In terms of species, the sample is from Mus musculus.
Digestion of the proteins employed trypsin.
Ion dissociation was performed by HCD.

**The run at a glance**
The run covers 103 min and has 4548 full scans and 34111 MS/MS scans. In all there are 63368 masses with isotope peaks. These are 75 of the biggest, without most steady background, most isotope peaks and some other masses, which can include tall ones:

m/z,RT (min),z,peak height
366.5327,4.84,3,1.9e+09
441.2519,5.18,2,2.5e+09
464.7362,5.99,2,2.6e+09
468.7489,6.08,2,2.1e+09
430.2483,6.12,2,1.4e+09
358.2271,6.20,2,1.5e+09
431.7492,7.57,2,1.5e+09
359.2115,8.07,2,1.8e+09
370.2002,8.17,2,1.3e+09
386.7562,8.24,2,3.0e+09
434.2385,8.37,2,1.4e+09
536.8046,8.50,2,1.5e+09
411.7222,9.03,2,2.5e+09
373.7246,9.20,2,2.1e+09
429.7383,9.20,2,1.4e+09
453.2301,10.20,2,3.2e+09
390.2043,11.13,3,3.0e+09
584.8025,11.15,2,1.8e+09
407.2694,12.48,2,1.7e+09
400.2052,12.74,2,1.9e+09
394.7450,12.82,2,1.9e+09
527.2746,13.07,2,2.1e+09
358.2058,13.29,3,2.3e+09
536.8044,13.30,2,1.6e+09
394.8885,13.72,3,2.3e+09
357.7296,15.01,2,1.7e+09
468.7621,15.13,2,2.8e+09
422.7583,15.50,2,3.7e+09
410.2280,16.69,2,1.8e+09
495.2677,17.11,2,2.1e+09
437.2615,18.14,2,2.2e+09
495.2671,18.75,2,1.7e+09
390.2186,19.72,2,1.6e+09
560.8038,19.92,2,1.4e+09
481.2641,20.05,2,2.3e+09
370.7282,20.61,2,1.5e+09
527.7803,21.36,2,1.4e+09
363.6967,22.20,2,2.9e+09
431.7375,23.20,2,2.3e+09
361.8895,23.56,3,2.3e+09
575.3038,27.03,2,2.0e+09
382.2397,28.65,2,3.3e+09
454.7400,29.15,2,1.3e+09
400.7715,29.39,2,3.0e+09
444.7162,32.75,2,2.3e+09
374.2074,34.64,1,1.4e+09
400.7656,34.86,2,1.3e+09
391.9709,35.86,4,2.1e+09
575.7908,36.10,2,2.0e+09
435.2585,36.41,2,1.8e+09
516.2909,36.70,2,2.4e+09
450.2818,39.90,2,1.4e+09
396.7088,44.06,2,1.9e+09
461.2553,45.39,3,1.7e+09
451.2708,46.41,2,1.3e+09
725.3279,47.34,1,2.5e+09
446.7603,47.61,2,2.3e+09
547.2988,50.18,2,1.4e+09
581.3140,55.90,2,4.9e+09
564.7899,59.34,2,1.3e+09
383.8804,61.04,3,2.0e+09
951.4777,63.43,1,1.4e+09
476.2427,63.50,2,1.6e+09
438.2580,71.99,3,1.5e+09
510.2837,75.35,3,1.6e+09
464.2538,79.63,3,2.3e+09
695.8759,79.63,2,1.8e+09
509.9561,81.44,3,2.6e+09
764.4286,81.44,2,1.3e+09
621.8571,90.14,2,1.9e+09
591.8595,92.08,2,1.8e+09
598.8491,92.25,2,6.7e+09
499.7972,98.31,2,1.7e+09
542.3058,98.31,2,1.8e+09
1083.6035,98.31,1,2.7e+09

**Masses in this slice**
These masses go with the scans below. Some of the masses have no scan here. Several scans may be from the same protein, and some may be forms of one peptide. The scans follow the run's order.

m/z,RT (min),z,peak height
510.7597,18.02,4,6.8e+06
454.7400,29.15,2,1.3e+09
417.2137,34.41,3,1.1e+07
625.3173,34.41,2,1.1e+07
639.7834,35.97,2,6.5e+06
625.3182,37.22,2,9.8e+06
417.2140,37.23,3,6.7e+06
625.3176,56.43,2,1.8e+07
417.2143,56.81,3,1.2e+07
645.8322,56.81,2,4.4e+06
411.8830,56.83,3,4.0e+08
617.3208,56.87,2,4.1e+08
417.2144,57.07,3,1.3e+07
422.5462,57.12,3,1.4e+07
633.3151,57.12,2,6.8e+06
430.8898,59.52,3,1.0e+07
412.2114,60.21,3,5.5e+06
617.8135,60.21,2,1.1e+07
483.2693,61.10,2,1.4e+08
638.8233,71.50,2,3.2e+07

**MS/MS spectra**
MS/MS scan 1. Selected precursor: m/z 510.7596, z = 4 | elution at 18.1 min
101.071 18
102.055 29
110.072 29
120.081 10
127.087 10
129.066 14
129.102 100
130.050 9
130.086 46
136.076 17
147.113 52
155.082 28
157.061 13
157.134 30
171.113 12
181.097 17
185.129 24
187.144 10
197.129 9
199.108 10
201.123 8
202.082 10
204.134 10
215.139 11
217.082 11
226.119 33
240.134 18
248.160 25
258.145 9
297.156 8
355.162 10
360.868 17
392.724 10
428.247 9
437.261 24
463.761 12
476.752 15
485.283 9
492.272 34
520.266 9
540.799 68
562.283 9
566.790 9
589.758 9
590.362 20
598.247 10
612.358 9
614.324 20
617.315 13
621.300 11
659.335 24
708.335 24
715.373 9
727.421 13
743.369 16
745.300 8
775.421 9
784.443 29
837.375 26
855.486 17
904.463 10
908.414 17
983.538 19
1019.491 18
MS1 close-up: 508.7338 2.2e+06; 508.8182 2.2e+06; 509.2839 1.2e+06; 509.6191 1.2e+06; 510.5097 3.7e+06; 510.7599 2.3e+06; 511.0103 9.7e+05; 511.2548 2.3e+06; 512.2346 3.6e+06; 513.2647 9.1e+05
Call: EKDQDELTPGAAGHSRVTK selected as M+1 (confidence 99%)
What each peak is:
101.071 18 imm Q
102.055 29 a1
110.072 29 imm H
120.081 10 unknown
127.087 10 internal-PG-CO
129.066 14 internal-GA
129.102 100 y1-H2O
130.050 9 unknown
130.086 46 y1-NH3
136.076 17 unknown
147.113 52 y1
155.082 28 internal-PG
157.061 13 unknown
157.134 30 unknown
171.113 12 internal-TP-CO
181.097 17 internal-TP-H2O
185.129 24 unknown
187.144 10 internal-LT-CO
197.129 9 internal-LT-H2O
199.108 10 internal-TP
201.123 8 internal-VT
202.082 10 unknown
204.134 10 unknown
215.139 11 internal-LT
217.082 11 unknown
226.119 33 internal-PGA
240.134 18 b2-H2O
248.160 25 y2
258.145 9 b2
297.156 8 internal-PGAA
355.162 10 b3-H2O
360.868 17 y11^3
392.724 10 y7^2
428.247 9 y8^2
437.261 24 unknown
463.761 12 y9^2
476.752 15 unknown
485.283 9 unknown
492.272 34 y10^2
520.266 9 unknown
540.799 68 y11^2
562.283 9 unknown
566.790 9 unknown
589.758 9 unknown
590.362 20 y5
598.247 10 b5-H2O
612.358 9 unknown
614.324 20 unknown
617.315 13 unknown
621.300 11 unknown
659.335 24 unknown
708.335 24 unknown
715.373 9 unknown
727.421 13 y6
743.369 16 unknown
745.300 8 b6
775.421 9 unknown
784.443 29 y7
837.375 26 unknown
855.486 17 y8
904.463 10 unknown
908.414 17 unknown
983.538 19 y10
1019.491 18 unknown

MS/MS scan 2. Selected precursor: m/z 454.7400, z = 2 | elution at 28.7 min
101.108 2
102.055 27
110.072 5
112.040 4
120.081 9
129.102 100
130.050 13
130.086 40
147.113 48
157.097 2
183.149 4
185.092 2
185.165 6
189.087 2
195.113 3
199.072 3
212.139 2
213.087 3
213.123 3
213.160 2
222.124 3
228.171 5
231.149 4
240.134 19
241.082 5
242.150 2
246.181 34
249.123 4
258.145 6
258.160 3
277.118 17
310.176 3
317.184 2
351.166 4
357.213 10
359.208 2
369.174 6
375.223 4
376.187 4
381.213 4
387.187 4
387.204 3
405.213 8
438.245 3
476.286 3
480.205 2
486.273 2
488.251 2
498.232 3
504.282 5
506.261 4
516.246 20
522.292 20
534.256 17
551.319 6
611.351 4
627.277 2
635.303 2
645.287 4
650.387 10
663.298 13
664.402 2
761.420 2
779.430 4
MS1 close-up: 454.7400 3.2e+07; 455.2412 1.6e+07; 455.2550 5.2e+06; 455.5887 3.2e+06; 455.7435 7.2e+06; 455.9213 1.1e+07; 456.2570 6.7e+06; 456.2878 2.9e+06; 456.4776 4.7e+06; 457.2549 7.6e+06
Call: [+42.0106]-SEKFEVK (confidence 99%)
What each peak is:
101.108 2 imm K
102.055 27 a1
110.072 5 unknown
112.040 4 unknown
120.081 9 imm F
129.102 100 y1-H2O
130.050 13 b1
130.086 40 y1-NH3
147.113 48 y1
157.097 2 unknown
183.149 4 unknown
185.092 2 unknown
185.165 6 unknown
189.087 2 unknown
195.113 3 unknown
199.072 3 unknown
212.139 2 unknown
213.087 3 unknown
213.123 3 unknown
213.160 2 unknown
222.124 3 unknown
228.171 5 y2-H2O
231.149 4 unknown
240.134 19 internal-EK-H2O
241.082 5 b2-H2O
242.150 2 unknown
246.181 34 y2
249.123 4 internal-FE-CO
258.145 6 internal-EK
258.160 3 unknown
277.118 17 internal-FE
310.176 3 unknown
317.184 2 y5-NH3^2
351.166 4 unknown
357.213 10 y3-H2O
359.208 2 unknown
369.174 6 b3-H2O
375.223 4 y3
376.187 4 internal-FEV
381.213 4 y6-H2O^2
387.187 4 b3
387.204 3 internal-EKF-H2O
405.213 8 internal-EKF
438.245 3 unknown
476.286 3 unknown
480.205 2 unknown
486.273 2 unknown
488.251 2 unknown
498.232 3 unknown
504.282 5 y4-H2O
506.261 4 a4
516.246 20 b4-H2O
522.292 20 y4
534.256 17 b4
551.319 6 unknown
611.351 4 unknown
627.277 2 unknown
635.303 2 a5
645.287 4 b5-H2O
650.387 10 y5
663.298 13 b5
664.402 2 unknown
761.420 2 y6-H2O
779.430 4 y6

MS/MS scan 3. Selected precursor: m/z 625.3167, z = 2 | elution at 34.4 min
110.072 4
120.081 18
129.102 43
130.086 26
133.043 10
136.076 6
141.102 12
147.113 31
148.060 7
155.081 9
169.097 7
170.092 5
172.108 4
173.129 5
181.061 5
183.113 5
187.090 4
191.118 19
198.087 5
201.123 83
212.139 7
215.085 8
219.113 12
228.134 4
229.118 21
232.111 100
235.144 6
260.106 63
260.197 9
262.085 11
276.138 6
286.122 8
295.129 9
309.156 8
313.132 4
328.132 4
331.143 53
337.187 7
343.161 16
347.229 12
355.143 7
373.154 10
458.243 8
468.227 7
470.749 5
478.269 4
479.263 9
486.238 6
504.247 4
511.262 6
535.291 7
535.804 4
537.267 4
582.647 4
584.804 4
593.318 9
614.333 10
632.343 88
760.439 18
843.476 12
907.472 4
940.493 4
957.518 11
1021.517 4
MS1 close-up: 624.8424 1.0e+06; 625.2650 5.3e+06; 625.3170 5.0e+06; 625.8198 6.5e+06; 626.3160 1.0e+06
Call: DLNM[+15.9949]KPGMSLK (confidence 99%)
What each peak is:
110.072 4 unknown
120.081 18 unknown
129.102 43 y1-H2O
130.086 26 y1-NH3
133.043 10 unknown
136.076 6 unknown
141.102 12 unknown
147.113 31 y1
148.060 7 unknown
155.081 9 unknown
169.097 7 unknown
170.092 5 unknown
172.108 4 unknown
173.129 5 unknown
181.061 5 unknown
183.113 5 unknown
187.090 4 unknown
191.118 19 unknown
198.087 5 unknown
201.123 83 a2
212.139 7 unknown
215.085 8 unknown
219.113 12 unknown
228.134 4 unknown
229.118 21 b2
232.111 100 unknown
235.144 6 unknown
260.106 63 unknown
260.197 9 y2
262.085 11 unknown
276.138 6 unknown
286.122 8 internal-PGM
295.129 9 unknown
309.156 8 unknown
313.132 4 unknown
328.132 4 unknown
331.143 53 unknown
337.187 7 unknown
343.161 16 b3
347.229 12 y3
355.143 7 unknown
373.154 10 internal-PGMS
458.243 8 unknown
468.227 7 unknown
470.749 5 unknown
478.269 4 y4
479.263 9 y9-CH4SO^2
486.238 6 internal-PGMSL
504.247 4 unknown
511.262 6 y9^2
535.291 7 y5
535.804 4 unknown
537.267 4 unknown
582.647 4 unknown
584.804 4 unknown
593.318 9 precursor-CH4SO^2
614.333 10 y6-H2O
632.343 88 y6
760.439 18 y7
843.476 12 y8-CH4SO
907.472 4 y8
940.493 4 unknown
957.518 11 y9-CH4SO
1021.517 4 y9

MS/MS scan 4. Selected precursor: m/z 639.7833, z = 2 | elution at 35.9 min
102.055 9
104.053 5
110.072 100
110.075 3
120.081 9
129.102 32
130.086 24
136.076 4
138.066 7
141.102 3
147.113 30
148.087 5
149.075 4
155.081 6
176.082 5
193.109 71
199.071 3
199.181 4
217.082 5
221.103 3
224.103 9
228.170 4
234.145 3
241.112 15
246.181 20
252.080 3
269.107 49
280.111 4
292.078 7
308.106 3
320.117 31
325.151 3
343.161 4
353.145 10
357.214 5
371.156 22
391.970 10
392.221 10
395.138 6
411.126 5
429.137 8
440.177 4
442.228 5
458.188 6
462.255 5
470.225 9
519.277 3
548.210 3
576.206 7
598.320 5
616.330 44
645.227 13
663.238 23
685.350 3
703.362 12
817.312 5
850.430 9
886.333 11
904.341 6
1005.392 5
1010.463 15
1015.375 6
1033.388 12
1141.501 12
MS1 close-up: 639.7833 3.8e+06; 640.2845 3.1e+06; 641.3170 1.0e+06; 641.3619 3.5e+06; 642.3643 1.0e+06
Call: HMC[+57.0215]FSPGSEVK (confidence 99%)
What each peak is:
102.055 9 imm E
104.053 5 imm M
110.072 100 imm H
110.075 3 unknown
120.081 9 imm F
129.102 32 y1-H2O
130.086 24 y1-NH3
136.076 4 unknown
138.066 7 unknown
141.102 3 unknown
147.113 30 y1
148.087 5 unknown
149.075 4 unknown
155.081 6 internal-PG
176.082 5 unknown
193.109 71 unknown
199.071 3 internal-SE-H2O
199.181 4 unknown
217.082 5 internal-SE
221.103 3 unknown
224.103 9 unknown
228.170 4 y2-H2O
234.145 3 unknown
241.112 15 a2
246.181 20 y2
252.080 3 unknown
269.107 49 b2
280.111 4 internal-C[+57.0215]F-CO
292.078 7 internal-MC[+57.0215]
308.106 3 internal-C[+57.0215]F
320.117 31 unknown
325.151 3 unknown
343.161 4 unknown
353.145 10 unknown
357.214 5 y3-H2O
371.156 22 internal-PGSE
391.970 10 unknown
392.221 10 unknown
395.138 6 internal-C[+57.0215]FS
411.126 5 b3-H2O
429.137 8 b3
440.177 4 unknown
442.228 5 unknown
458.188 6 unknown
462.255 5 y4
470.225 9 internal-PGSEV
519.277 3 y5
548.210 3 a4
576.206 7 b4
598.320 5 y6-H2O
616.330 44 y6
645.227 13 b5-H2O
663.238 23 b5
685.350 3 y7-H2O
703.362 12 y7
817.312 5 b7
850.430 9 y8
886.333 11 b8-H2O
904.341 6 b8
1005.392 5 a9
1010.463 15 y9
1015.375 6 b9-H2O
1033.388 12 b9
1141.501 12 y10

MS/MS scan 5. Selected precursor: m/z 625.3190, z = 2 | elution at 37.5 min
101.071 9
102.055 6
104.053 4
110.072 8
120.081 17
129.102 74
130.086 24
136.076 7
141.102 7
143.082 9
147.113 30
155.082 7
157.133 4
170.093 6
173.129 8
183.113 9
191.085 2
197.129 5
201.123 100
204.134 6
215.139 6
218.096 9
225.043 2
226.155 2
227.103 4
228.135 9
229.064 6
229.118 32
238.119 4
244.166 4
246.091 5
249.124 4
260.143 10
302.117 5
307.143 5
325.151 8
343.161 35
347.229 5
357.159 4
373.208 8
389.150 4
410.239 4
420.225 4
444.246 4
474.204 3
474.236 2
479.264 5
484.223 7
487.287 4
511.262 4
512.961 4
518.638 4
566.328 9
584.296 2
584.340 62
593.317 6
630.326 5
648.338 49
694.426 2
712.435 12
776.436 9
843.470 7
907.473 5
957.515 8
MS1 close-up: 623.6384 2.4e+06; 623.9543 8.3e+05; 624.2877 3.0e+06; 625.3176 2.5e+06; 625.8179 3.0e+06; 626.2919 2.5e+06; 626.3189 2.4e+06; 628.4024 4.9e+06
Same precursor as scan 3, but 3 min later. A modification may sit on another residue here, which would move the fragments between the two sites. Recurring here: scan 3's b2, b3, y1, y3, y8 and y9^2.
Call: DLNMKPGM[+15.9949]SLK (confidence 98%)
What each peak is:
101.071 9 unknown
102.055 6 unknown
104.053 4 imm M
110.072 8 unknown
120.081 17 unknown
129.102 74 y1-H2O
130.086 24 y1-NH3
136.076 7 unknown
141.102 7 unknown
143.082 9 unknown
147.113 30 y1
155.082 7 internal-PG
157.133 4 unknown
170.093 6 unknown
173.129 8 unknown
183.113 9 unknown
191.085 2 unknown
197.129 5 unknown
201.123 100 a2
204.134 6 unknown
215.139 6 unknown
218.096 9 internal-NM-CO
225.043 2 unknown
226.155 2 internal-KP
227.103 4 unknown
228.135 9 internal-LN
229.064 6 unknown
229.118 32 b2
238.119 4 unknown
244.166 4 unknown
246.091 5 internal-NM
249.124 4 unknown
260.143 10 internal-MK
302.117 5 internal-PGM[+15.9949]
307.143 5 unknown
325.151 8 b3-H2O
343.161 35 b3
347.229 5 y3
357.159 4 unknown
373.208 8 unknown
389.150 4 internal-PGM[+15.9949]S
410.239 4 unknown
420.225 4 unknown
444.246 4 unknown
474.204 3 b4
474.236 2 unknown
479.264 5 y9-CH4SO^2
484.223 7 unknown
487.287 4 y5-CH4SO
511.262 4 y9^2
512.961 4 unknown
518.638 4 unknown
566.328 9 unknown
584.296 2 unknown
584.340 62 y6-CH4SO
593.317 6 precursor-CH4SO^2
630.326 5 y6-H2O
648.338 49 y6
694.426 2 unknown
712.435 12 y7-CH4SO
776.436 9 y7
843.470 7 y8-CH4SO
907.473 5 y8
957.515 8 y9-CH4SO

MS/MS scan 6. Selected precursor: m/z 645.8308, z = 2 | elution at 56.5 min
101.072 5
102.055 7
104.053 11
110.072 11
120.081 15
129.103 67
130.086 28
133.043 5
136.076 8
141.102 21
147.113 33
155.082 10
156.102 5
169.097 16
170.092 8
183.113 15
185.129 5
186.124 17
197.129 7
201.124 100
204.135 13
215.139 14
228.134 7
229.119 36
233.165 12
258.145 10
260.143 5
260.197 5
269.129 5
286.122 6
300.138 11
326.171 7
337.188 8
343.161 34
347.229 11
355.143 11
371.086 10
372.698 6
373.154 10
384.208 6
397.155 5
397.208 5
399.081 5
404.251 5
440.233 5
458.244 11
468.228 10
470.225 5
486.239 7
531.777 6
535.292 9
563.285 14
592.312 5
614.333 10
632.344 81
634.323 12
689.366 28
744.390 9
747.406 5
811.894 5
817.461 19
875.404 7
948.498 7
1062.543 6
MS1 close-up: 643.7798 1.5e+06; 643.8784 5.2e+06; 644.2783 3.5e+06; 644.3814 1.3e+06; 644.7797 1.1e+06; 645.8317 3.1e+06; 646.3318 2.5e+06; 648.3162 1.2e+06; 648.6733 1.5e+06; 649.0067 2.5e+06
Compared with scan 5, the neutral mass is about 41.02 Da heavier. Recurring here: scan 5's b2, b3, y1 and y3. Moved by the same mass, divided by the ion's charge: that scan's y7 to 817.461, y8 to 948.498, y9^2 to 531.777.
Call: DLNMK[+57.0215]PGMSLK (confidence 70%) or DLNMKPGM[+57.0215]SLK (confidence 5%)
The fragments leave the site open.
What each peak is (top candidate):
101.072 5 unknown
102.055 7 unknown
104.053 11 imm M
110.072 11 unknown
120.081 15 unknown
129.103 67 y1-H2O
130.086 28 y1-NH3
133.043 5 unknown
136.076 8 unknown
141.102 21 unknown
147.113 33 y1
155.082 10 internal-PG
156.102 5 unknown
169.097 16 unknown
170.092 8 unknown
183.113 15 unknown
185.129 5 unknown
186.124 17 unknown
197.129 7 unknown
201.124 100 a2
204.135 13 unknown
215.139 14 unknown
228.134 7 internal-LN
229.119 36 b2
233.165 12 unknown
258.145 10 unknown
260.143 5 unknown
260.197 5 y2
269.129 5 unknown
286.122 6 internal-PGM
300.138 11 unknown
326.171 7 unknown
337.188 8 unknown
343.161 34 b3
347.229 11 y3
355.143 11 unknown
371.086 10 unknown
372.698 6 unknown
373.154 10 internal-PGMS
384.208 6 unknown
397.155 5 unknown
397.208 5 unknown
399.081 5 unknown
404.251 5 unknown
440.233 5 unknown
458.244 11 unknown
468.228 10 unknown
470.225 5 unknown
486.239 7 internal-PGMSL
531.777 6 y9^2
535.292 9 y5
563.285 14 unknown
592.312 5 unknown
614.333 10 y6-H2O
632.344 81 y6
634.323 12 unknown
689.366 28 unknown
744.390 9 unknown
747.406 5 unknown
811.894 5 unknown
817.461 19 y7
875.404 7 unknown
948.498 7 y8
1062.543 6 y9

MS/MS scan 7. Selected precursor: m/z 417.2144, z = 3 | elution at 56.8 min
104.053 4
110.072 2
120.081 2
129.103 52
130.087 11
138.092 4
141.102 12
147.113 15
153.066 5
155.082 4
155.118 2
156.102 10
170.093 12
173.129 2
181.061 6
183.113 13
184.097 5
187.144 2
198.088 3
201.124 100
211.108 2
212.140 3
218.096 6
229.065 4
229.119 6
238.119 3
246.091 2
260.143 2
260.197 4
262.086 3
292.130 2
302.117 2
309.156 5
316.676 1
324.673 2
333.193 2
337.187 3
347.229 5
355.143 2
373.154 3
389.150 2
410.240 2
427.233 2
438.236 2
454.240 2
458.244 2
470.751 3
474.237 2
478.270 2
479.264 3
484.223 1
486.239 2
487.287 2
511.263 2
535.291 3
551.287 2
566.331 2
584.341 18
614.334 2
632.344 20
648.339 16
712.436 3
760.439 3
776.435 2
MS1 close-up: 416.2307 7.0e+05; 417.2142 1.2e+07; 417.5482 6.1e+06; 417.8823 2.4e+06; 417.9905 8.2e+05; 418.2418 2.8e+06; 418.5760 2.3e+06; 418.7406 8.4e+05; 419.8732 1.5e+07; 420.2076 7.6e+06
Same neutral mass as scan 5, at another charge, but 19 min later. A modification may sit on another residue here, which would move the fragments between the two sites. The peaks in common include scan 5's b2, y1, y3 and y9^2.
Call: DLNM[+15.9949]KPGMSLK (confidence 98%)
What each peak is:
104.053 4 imm M
110.072 2 unknown
120.081 2 unknown
129.103 52 y1-H2O
130.087 11 y1-NH3
138.092 4 unknown
141.102 12 unknown
147.113 15 y1
153.066 5 unknown
155.082 4 internal-PG
155.118 2 unknown
156.102 10 unknown
170.093 12 unknown
173.129 2 unknown
181.061 6 unknown
183.113 13 unknown
184.097 5 unknown
187.144 2 unknown
198.088 3 unknown
201.124 100 a2
211.108 2 b2-H2O
212.140 3 unknown
218.096 6 unknown
229.065 4 unknown
229.119 6 b2
238.119 3 unknown
246.091 2 unknown
260.143 2 unknown
260.197 4 y2
262.086 3 internal-NM[+15.9949]
292.130 2 unknown
302.117 2 unknown
309.156 5 unknown
316.676 1 y6^2
324.673 2 unknown
333.193 2 unknown
337.187 3 unknown
347.229 5 y3
355.143 2 unknown
373.154 3 internal-PGMS
389.150 2 unknown
410.240 2 unknown
427.233 2 unknown
438.236 2 unknown
454.240 2 y8^2
458.244 2 unknown
470.751 3 unknown
474.237 2 unknown
478.270 2 y4
479.264 3 y9-CH4SO^2
484.223 1 unknown
486.239 2 internal-PGMSL
487.287 2 unknown
511.263 2 y9^2
535.291 3 y5
551.287 2 unknown
566.331 2 unknown
584.341 18 unknown
614.334 2 y6-H2O
632.344 20 y6
648.339 16 unknown
712.436 3 unknown
760.439 3 y7
776.435 2 unknown

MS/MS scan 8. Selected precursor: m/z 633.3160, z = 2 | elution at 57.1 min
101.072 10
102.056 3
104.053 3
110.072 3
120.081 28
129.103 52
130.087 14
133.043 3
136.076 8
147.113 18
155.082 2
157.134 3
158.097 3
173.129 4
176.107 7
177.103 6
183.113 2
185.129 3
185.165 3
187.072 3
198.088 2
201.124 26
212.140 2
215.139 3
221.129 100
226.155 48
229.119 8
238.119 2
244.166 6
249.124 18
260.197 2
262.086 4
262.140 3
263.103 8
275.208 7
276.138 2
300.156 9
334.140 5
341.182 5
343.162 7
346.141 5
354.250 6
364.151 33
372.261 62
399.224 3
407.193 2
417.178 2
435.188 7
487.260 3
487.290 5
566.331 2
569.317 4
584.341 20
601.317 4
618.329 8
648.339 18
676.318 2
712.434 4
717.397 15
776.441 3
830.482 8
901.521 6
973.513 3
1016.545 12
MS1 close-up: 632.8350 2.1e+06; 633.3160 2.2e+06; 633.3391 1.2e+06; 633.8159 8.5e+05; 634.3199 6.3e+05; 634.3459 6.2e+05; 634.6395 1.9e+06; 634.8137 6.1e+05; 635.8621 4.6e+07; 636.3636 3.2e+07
Relative to scan 5, the neutral mass is about 15.99 Da heavier. Shared peaks include scan 5's b2, b3, y1, y6 and y7.
Call: DLNM[+15.9949]KPGM[+15.9949]SLK (confidence 90%)
What each peak is:
101.072 10 unknown
102.056 3 unknown
104.053 3 imm M
110.072 3 unknown
120.081 28 unknown
129.103 52 y1-H2O
130.087 14 y1-NH3
133.043 3 unknown
136.076 8 unknown
147.113 18 y1
155.082 2 unknown
157.134 3 unknown
158.097 3 unknown
173.129 4 unknown
176.107 7 unknown
177.103 6 unknown
183.113 2 unknown
185.129 3 unknown
185.165 3 unknown
187.072 3 unknown
198.088 2 unknown
201.124 26 a2
212.140 2 unknown
215.139 3 unknown
221.129 100 unknown
226.155 48 unknown
229.119 8 b2
238.119 2 unknown
244.166 6 unknown
249.124 18 unknown
260.197 2 y2
262.086 4 unknown
262.140 3 unknown
263.103 8 unknown
275.208 7 unknown
276.138 2 unknown
300.156 9 unknown
334.140 5 unknown
341.182 5 unknown
343.162 7 b3
346.141 5 unknown
354.250 6 unknown
364.151 33 unknown
372.261 62 unknown
399.224 3 unknown
407.193 2 unknown
417.178 2 unknown
435.188 7 unknown
487.260 3 unknown
487.290 5 unknown
566.331 2 unknown
569.317 4 unknown
584.341 20 y6-CH4SO
601.317 4 precursor-CH4SO^2
618.329 8 unknown
648.339 18 y6
676.318 2 unknown
712.434 4 y7-CH4SO
717.397 15 unknown
776.441 3 y7
830.482 8 unknown
901.521 6 unknown
973.513 3 y9-CH4SO
1016.545 12 unknown
Likely co-fragmented peptide: TFDAIVMDPKK, charge 2, m/z 632.83; its peaks: b2 249.124, y2 275.208, b3 364.151, y3 372.261, b4 435.188, y4 487.290, y5 618.329, y6 717.397, y7 830.482, y8 901.521, y9 1016.545

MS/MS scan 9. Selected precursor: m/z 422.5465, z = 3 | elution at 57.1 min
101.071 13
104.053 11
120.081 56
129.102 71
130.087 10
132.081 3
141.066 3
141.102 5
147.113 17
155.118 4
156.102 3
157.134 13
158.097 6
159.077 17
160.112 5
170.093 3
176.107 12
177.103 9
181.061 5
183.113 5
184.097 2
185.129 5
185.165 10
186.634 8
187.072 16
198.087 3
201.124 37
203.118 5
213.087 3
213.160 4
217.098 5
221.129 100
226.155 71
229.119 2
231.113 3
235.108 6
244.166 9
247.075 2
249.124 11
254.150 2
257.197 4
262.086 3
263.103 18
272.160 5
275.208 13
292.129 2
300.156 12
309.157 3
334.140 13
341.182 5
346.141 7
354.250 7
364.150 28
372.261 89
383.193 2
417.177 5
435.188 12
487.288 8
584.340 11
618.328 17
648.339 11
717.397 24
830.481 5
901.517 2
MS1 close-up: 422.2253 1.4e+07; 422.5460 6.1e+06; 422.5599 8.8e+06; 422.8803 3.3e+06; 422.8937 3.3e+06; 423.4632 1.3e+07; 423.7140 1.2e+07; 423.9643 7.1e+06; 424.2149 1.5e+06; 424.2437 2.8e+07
Same neutral mass as scan 8, at another charge and at about the same time. The peaks in common include scan 8's b2, y1 and y6.
Call: DLNM[+15.9949]KPGM[+15.9949]SLK (confidence 90%)
What each peak is:
101.071 13 unknown
104.053 11 imm M
120.081 56 unknown
129.102 71 y1-H2O
130.087 10 y1-NH3
132.081 3 unknown
141.066 3 unknown
141.102 5 unknown
147.113 17 y1
155.118 4 unknown
156.102 3 unknown
157.134 13 unknown
158.097 6 unknown
159.077 17 unknown
160.112 5 unknown
170.093 3 unknown
176.107 12 unknown
177.103 9 unknown
181.061 5 unknown
183.113 5 unknown
184.097 2 unknown
185.129 5 unknown
185.165 10 unknown
186.634 8 unknown
187.072 16 unknown
198.087 3 unknown
201.124 37 a2
203.118 5 unknown
213.087 3 unknown
213.160 4 unknown
217.098 5 unknown
221.129 100 unknown
226.155 71 unknown
229.119 2 b2
231.113 3 unknown
235.108 6 unknown
244.166 9 unknown
247.075 2 unknown
249.124 11 unknown
254.150 2 unknown
257.197 4 unknown
262.086 3 unknown
263.103 18 unknown
272.160 5 unknown
275.208 13 unknown
292.129 2 unknown
300.156 12 unknown
309.157 3 unknown
334.140 13 unknown
341.182 5 unknown
346.141 7 unknown
354.250 7 unknown
364.150 28 unknown
372.261 89 unknown
383.193 2 unknown
417.177 5 unknown
435.188 12 unknown
487.288 8 y5-CH4SO
584.340 11 y6-CH4SO
618.328 17 unknown
648.339 11 y6
717.397 24 unknown
830.481 5 unknown
901.517 2 unknown

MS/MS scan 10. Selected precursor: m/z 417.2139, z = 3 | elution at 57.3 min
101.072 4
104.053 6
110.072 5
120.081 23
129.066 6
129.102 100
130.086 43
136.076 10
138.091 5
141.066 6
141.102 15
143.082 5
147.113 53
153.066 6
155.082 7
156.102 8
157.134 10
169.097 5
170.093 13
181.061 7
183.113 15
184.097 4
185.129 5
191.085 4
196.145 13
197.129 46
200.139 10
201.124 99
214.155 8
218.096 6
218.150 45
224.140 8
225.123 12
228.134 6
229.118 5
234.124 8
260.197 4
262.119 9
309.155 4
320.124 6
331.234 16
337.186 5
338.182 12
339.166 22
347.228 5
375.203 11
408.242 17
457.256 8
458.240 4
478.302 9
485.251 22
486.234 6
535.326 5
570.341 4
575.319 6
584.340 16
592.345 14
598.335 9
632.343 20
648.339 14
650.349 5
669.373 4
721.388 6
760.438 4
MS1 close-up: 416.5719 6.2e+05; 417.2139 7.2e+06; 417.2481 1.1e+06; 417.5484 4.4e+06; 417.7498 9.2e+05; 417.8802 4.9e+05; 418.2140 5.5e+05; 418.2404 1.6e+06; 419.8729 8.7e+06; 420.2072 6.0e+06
The same neutral mass as scan 3, at another charge, but 23 min later. Recurring here: scan 3's b2, y1, y2, y3, y6 and y7.
Call: DLNM[+15.9949]KPGMSLK (confidence 60%) or DLNMKPGM[+15.9949]SLK (confidence 40%)
The fragments leave the site open.
What each peak is (top candidate):
101.072 4 unknown
104.053 6 imm M
110.072 5 unknown
120.081 23 unknown
129.066 6 unknown
129.102 100 y1-H2O
130.086 43 y1-NH3
136.076 10 unknown
138.091 5 unknown
141.066 6 unknown
141.102 15 unknown
143.082 5 unknown
147.113 53 y1
153.066 6 unknown
155.082 7 unknown
156.102 8 unknown
157.134 10 unknown
169.097 5 unknown
170.093 13 unknown
181.061 7 unknown
183.113 15 unknown
184.097 4 unknown
185.129 5 unknown
191.085 4 unknown
196.145 13 unknown
197.129 46 unknown
200.139 10 unknown
201.124 99 a2
214.155 8 unknown
218.096 6 unknown
218.150 45 unknown
224.140 8 unknown
225.123 12 unknown
228.134 6 unknown
229.118 5 b2
234.124 8 unknown
260.197 4 y2
262.119 9 unknown
309.155 4 unknown
320.124 6 unknown
331.234 16 unknown
337.186 5 unknown
338.182 12 unknown
339.166 22 unknown
347.228 5 y3
375.203 11 unknown
408.242 17 unknown
457.256 8 unknown
458.240 4 unknown
478.302 9 unknown
485.251 22 unknown
486.234 6 unknown
535.326 5 unknown
570.341 4 unknown
575.319 6 unknown
584.340 16 unknown
592.345 14 unknown
598.335 9 unknown
632.343 20 y6
648.339 14 unknown
650.349 5 unknown
669.373 4 unknown
721.388 6 unknown
760.438 4 y7

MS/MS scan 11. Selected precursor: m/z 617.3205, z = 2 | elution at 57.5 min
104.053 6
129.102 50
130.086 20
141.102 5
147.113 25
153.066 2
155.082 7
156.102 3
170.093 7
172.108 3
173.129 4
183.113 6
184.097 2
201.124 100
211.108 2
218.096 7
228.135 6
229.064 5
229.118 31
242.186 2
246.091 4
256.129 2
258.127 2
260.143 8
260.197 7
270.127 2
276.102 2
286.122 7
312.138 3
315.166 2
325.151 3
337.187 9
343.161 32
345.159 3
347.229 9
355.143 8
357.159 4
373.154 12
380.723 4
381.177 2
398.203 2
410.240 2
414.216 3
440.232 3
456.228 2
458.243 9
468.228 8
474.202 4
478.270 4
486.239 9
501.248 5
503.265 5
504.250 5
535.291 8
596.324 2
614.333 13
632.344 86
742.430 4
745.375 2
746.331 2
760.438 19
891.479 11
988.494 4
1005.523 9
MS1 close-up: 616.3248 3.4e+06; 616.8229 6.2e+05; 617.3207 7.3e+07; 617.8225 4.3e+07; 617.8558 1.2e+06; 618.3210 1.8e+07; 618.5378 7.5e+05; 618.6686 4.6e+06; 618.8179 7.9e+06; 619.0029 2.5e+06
Against scan 3, the neutral mass is about 15.99 Da lighter. Shared peaks include that scan's b3, y1, y2, y3, y4, y5, y6 and y7. Moved by the same mass, divided by the ion's charge: scan 3's y8 to 891.479, y9 to 1005.523, y9^2 to 503.265.
Call: DLNMKPGMSLK (confidence 99%)
What each peak is:
104.053 6 imm M
129.102 50 y1-H2O
130.086 20 y1-NH3
141.102 5 unknown
147.113 25 y1
153.066 2 unknown
155.082 7 internal-PG
156.102 3 unknown
170.093 7 unknown
172.108 3 unknown
173.129 4 unknown
183.113 6 unknown
184.097 2 unknown
201.124 100 a2
211.108 2 b2-H2O
218.096 7 internal-NM-CO
228.135 6 internal-LN
229.064 5 unknown
229.118 31 b2
242.186 2 y2-H2O
246.091 4 internal-NM
256.129 2 unknown
258.127 2 unknown
260.143 8 internal-MK
260.197 7 y2
270.127 2 unknown
276.102 2 internal-GMS
286.122 7 internal-PGM
312.138 3 unknown
315.166 2 a3
325.151 3 b3-H2O
337.187 9 unknown
343.161 32 b3
345.159 3 unknown
347.229 9 y3
355.143 8 unknown
357.159 4 unknown
373.154 12 internal-PGMS
380.723 4 y7^2
381.177 2 unknown
398.203 2 unknown
410.240 2 unknown
414.216 3 internal-MKPG
440.232 3 unknown
456.228 2 unknown
458.243 9 unknown
468.228 8 unknown
474.202 4 b4
478.270 4 y4
486.239 9 internal-PGMSL
501.248 5 unknown
503.265 5 y9^2
504.250 5 unknown
535.291 8 y5
596.324 2 unknown
614.333 13 y6-H2O
632.344 86 y6
742.430 4 y7-H2O
745.375 2 unknown
746.331 2 unknown
760.438 19 y7
891.479 11 y8
988.494 4 y9-NH3
1005.523 9 y9

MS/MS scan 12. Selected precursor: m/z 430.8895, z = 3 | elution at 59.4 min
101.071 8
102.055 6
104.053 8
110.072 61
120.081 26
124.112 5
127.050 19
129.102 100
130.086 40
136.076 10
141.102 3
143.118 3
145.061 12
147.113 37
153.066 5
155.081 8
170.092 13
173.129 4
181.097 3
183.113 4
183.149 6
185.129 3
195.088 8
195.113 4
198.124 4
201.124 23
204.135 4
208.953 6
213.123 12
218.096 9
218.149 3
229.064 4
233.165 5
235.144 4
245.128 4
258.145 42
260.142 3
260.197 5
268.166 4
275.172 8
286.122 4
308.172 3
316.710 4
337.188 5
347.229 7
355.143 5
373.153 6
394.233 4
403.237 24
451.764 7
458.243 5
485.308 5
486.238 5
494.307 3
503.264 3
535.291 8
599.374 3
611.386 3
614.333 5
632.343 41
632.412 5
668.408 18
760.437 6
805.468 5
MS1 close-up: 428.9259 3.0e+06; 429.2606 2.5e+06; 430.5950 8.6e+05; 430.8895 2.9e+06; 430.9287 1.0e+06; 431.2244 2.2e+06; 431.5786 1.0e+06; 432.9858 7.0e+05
Against scan 11, the neutral mass is about 57.02 Da heavier. Shared peaks include scan 11's y1, y2, y3, y5, y6, y7 and y9^2.
Call: [+57.0215]-DLNMKPGMSLK (confidence 70%)
What each peak is:
101.071 8 unknown
102.055 6 unknown
104.053 8 imm M
110.072 61 unknown
120.081 26 unknown
124.112 5 unknown
127.050 19 unknown
129.102 100 y1-H2O
130.086 40 y1-NH3
136.076 10 unknown
141.102 3 unknown
143.118 3 unknown
145.061 12 a1
147.113 37 y1
153.066 5 unknown
155.081 8 unknown
170.092 13 unknown
173.129 4 unknown
181.097 3 unknown
183.113 4 unknown
183.149 6 unknown
185.129 3 unknown
195.088 8 unknown
195.113 4 unknown
198.124 4 unknown
201.124 23 unknown
204.135 4 unknown
208.953 6 unknown
213.123 12 unknown
218.096 9 unknown
218.149 3 unknown
229.064 4 unknown
233.165 5 unknown
235.144 4 unknown
245.128 4 unknown
258.145 42 a2
260.142 3 unknown
260.197 5 y2
268.166 4 unknown
275.172 8 unknown
286.122 4 internal-PGM
308.172 3 unknown
316.710 4 unknown
337.188 5 unknown
347.229 7 y3
355.143 5 unknown
373.153 6 internal-PGMS
394.233 4 unknown
403.237 24 unknown
451.764 7 unknown
458.243 5 unknown
485.308 5 unknown
486.238 5 internal-PGMSL
494.307 3 unknown
503.264 3 y9^2
535.291 8 y5
599.374 3 unknown
611.386 3 unknown
614.333 5 y6-H2O
632.343 41 y6
632.412 5 unknown
668.408 18 unknown
760.437 6 y7
805.468 5 unknown

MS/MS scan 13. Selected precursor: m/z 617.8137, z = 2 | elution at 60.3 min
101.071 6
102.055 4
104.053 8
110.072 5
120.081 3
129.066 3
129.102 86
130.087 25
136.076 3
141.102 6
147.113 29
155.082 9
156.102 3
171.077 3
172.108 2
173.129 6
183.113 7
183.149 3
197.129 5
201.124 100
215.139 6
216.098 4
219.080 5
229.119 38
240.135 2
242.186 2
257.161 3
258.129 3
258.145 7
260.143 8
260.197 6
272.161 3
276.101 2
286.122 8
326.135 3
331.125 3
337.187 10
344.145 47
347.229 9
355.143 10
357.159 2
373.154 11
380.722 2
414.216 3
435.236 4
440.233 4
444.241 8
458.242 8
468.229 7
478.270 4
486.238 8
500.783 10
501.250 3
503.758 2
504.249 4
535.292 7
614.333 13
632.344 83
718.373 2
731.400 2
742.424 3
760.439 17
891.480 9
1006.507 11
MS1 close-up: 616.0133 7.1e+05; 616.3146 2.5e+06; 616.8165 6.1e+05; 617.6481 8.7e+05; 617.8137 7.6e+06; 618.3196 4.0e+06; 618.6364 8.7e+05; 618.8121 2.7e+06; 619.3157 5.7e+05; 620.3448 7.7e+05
Relative to scan 11, the neutral mass is about 0.99 Da heavier. Shared peaks include scan 11's y2, y3, y4, y5, y6, y7, y7^2 and y8. Moved by the same mass, divided by the ion's charge: that scan's b3 to 344.145, y9 to 1006.507, y9^2 to 503.758.
Call: DLN[+0.9840]MKPGMSLK (confidence 99%)
What each peak is:
101.071 6 unknown
102.055 4 unknown
104.053 8 imm M
110.072 5 unknown
120.081 3 unknown
129.066 3 unknown
129.102 86 y1-H2O
130.087 25 y1-NH3
136.076 3 unknown
141.102 6 unknown
147.113 29 y1
155.082 9 internal-PG
156.102 3 unknown
171.077 3 unknown
172.108 2 unknown
173.129 6 unknown
183.113 7 unknown
183.149 3 unknown
197.129 5 unknown
201.124 100 a2
215.139 6 unknown
216.098 4 unknown
219.080 5 internal-MS
229.119 38 b2
240.135 2 unknown
242.186 2 y2-H2O
257.161 3 unknown
258.129 3 unknown
258.145 7 unknown
260.143 8 internal-MK
260.197 6 y2
272.161 3 unknown
276.101 2 internal-GMS
286.122 8 internal-PGM
326.135 3 b3-H2O
331.125 3 unknown
337.187 10 unknown
344.145 47 b3
347.229 9 y3
355.143 10 unknown
357.159 2 unknown
373.154 11 internal-PGMS
380.722 2 y7^2
414.216 3 internal-MKPG
435.236 4 unknown
440.233 4 unknown
444.241 8 unknown
458.242 8 unknown
468.229 7 unknown
478.270 4 y4
486.238 8 internal-PGMSL
500.783 10 unknown
501.250 3 unknown
503.758 2 y9^2
504.249 4 unknown
535.292 7 y5
614.333 13 y6-H2O
632.344 83 y6
718.373 2 unknown
731.400 2 unknown
742.424 3 y7-H2O
760.439 17 y7
891.480 9 y8
1006.507 11 y9

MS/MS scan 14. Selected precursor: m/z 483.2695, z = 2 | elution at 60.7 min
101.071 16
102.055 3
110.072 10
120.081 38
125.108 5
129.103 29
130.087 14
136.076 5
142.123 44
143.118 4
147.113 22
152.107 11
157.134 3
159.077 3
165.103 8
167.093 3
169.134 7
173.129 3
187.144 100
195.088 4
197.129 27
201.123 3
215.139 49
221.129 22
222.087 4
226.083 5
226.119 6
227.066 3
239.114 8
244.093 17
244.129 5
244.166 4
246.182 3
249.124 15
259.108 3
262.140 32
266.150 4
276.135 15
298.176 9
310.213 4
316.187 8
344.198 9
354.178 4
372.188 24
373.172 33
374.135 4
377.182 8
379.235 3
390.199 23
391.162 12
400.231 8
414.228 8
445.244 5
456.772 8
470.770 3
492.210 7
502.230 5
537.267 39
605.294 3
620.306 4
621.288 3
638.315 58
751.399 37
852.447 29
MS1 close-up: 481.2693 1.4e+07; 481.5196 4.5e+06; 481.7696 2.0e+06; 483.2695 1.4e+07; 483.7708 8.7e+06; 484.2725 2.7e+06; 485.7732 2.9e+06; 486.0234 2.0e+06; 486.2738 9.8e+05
Call: ITITFQDK (confidence 99%)
What each peak is:
101.071 16 imm Q
102.055 3 unknown
110.072 10 unknown
120.081 38 imm F
125.108 5 unknown
129.103 29 y1-H2O
130.087 14 y1-NH3
136.076 5 unknown
142.123 44 unknown
143.118 4 unknown
147.113 22 y1
152.107 11 unknown
157.134 3 unknown
159.077 3 unknown
165.103 8 unknown
167.093 3 unknown
169.134 7 unknown
173.129 3 unknown
187.144 100 a2
195.088 4 unknown
197.129 27 b2-H2O
201.123 3 unknown
215.139 49 b2
221.129 22 internal-TF-CO
222.087 4 unknown
226.083 5 unknown
226.119 6 unknown
227.066 3 unknown
239.114 8 unknown
244.093 17 internal-QD
244.129 5 y2-H2O
244.166 4 unknown
246.182 3 unknown
249.124 15 internal-TF
259.108 3 unknown
262.140 32 y2
266.150 4 unknown
276.135 15 internal-FQ
298.176 9 internal-TIT-H2O
310.213 4 b3-H2O
316.187 8 internal-TIT
344.198 9 unknown
354.178 4 unknown
372.188 24 y3-H2O
373.172 33 y3-NH3
374.135 4 unknown
377.182 8 internal-TFQ
379.235 3 unknown
390.199 23 y3
391.162 12 internal-FQD
400.231 8 unknown
414.228 8 unknown
445.244 5 unknown
456.772 8 unknown
470.770 3 unknown
492.210 7 internal-TFQD
502.230 5 unknown
537.267 39 y4
605.294 3 unknown
620.306 4 y5-H2O
621.288 3 y5-NH3
638.315 58 y5
751.399 37 y6
852.447 29 y7

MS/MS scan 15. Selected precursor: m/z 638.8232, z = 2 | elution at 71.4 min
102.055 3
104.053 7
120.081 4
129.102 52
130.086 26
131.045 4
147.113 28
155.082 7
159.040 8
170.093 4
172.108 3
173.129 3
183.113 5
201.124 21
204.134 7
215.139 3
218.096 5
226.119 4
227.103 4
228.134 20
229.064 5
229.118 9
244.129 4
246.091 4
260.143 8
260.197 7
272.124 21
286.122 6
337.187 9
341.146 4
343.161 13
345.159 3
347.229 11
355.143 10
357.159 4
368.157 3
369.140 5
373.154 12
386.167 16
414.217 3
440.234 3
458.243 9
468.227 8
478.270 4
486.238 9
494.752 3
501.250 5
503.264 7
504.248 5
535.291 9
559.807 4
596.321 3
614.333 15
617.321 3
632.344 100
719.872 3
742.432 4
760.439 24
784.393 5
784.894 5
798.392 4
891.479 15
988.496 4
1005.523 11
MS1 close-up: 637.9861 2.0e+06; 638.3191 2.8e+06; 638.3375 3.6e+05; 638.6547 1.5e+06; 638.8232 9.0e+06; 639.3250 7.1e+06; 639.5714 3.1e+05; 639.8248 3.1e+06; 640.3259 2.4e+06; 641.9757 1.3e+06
Against scan 11, this peptide measures about 43.01 Da heavier. The peaks in common include that scan's y3, y4, y5, y6, y7, y8, y9 and y9^2. Moved by the same mass: scan 11's b2 to 272.124, b3 to 386.167.
Call: [+43.0058]-DLNMKPGMSLK (confidence 90%)
What each peak is:
102.055 3 unknown
104.053 7 imm M
120.081 4 unknown
129.102 52 y1-H2O
130.086 26 y1-NH3
131.045 4 a1
147.113 28 y1
155.082 7 internal-PG
159.040 8 b1
170.093 4 unknown
172.108 3 unknown
173.129 3 internal-SL-CO
183.113 5 internal-SL-H2O
201.124 21 internal-SL
204.134 7 unknown
215.139 3 unknown
218.096 5 internal-NM-CO
226.119 4 unknown
227.103 4 unknown
228.134 20 internal-LN
229.064 5 unknown
229.118 9 unknown
244.129 4 a2
246.091 4 internal-NM
260.143 8 internal-MK
260.197 7 y2
272.124 21 b2
286.122 6 internal-PGM
337.187 9 unknown
341.146 4 unknown
343.161 13 unknown
345.159 3 unknown
347.229 11 y3
355.143 10 unknown
357.159 4 unknown
368.157 3 b3-H2O
369.140 5 b3-NH3
373.154 12 internal-PGMS
386.167 16 b3
414.217 3 internal-MKPG
440.234 3 unknown
458.243 9 unknown
468.227 8 unknown
478.270 4 y4
486.238 9 internal-PGMSL
494.752 3 y9-NH3^2
501.250 5 unknown
503.264 7 y9^2
504.248 5 unknown
535.291 9 y5
559.807 4 y10^2
596.321 3 unknown
614.333 15 y6-H2O
617.321 3 unknown
632.344 100 y6
719.872 3 unknown
742.432 4 y7-H2O
760.439 24 y7
784.393 5 unknown
784.894 5 unknown
798.392 4 unknown
891.479 15 y8
988.496 4 y9-NH3
1005.523 11 y9

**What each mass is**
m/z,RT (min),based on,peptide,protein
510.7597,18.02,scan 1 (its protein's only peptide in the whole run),EKDQDELTPGAAGHSRVTK selected as M+1,Safb2 (rests on one peptide)
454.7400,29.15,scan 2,[+42.0106]-SEKFEVK,Lgals2
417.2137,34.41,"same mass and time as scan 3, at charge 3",DLNM[+15.9949]KPGMSLK,Lgals2
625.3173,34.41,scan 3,DLNM[+15.9949]KPGMSLK,Lgals2
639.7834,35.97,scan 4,HMC[+57.0215]FSPGSEVK,Lgals2
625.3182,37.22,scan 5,DLNMKPGM[+15.9949]SLK,Lgals2
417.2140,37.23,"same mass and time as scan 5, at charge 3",DLNMKPGM[+15.9949]SLK,Lgals2
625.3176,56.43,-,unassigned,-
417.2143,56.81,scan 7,DLNM[+15.9949]KPGMSLK,Lgals2
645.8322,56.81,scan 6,DLNMK[+57.0215]PGMSLK (uncertain),"Lgals2, if the peptide is right"
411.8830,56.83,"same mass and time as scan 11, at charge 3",DLNMKPGMSLK,Lgals2
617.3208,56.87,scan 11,DLNMKPGMSLK,Lgals2
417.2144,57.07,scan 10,DLNM[+15.9949]KPGMSLK (site uncertain),Lgals2
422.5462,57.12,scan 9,DLNM[+15.9949]KPGM[+15.9949]SLK,Lgals2
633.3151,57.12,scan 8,DLNM[+15.9949]KPGM[+15.9949]SLK,Lgals2
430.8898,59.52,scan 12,[+57.0215]-DLNMKPGMSLK (uncertain),"Lgals2, if the peptide is right"
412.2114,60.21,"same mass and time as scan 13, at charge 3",DLN[+0.9840]MKPGMSLK,Lgals2
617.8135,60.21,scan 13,DLN[+0.9840]MKPGMSLK,Lgals2
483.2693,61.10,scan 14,ITITFQDK,Lgals2
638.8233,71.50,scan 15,[+43.0058]-DLNMKPGMSLK,Lgals2

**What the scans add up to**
- Scans 2, 3, 4, 5, 7, 8, 9, 10, 11, 13, 14 and 15: 4 peptides of Galectin-2 (Lgals2, Q9CQW5). These scans cover residues 2-19 and 73-91 of its 130 residues. Scans 6 and 12 may belong here too.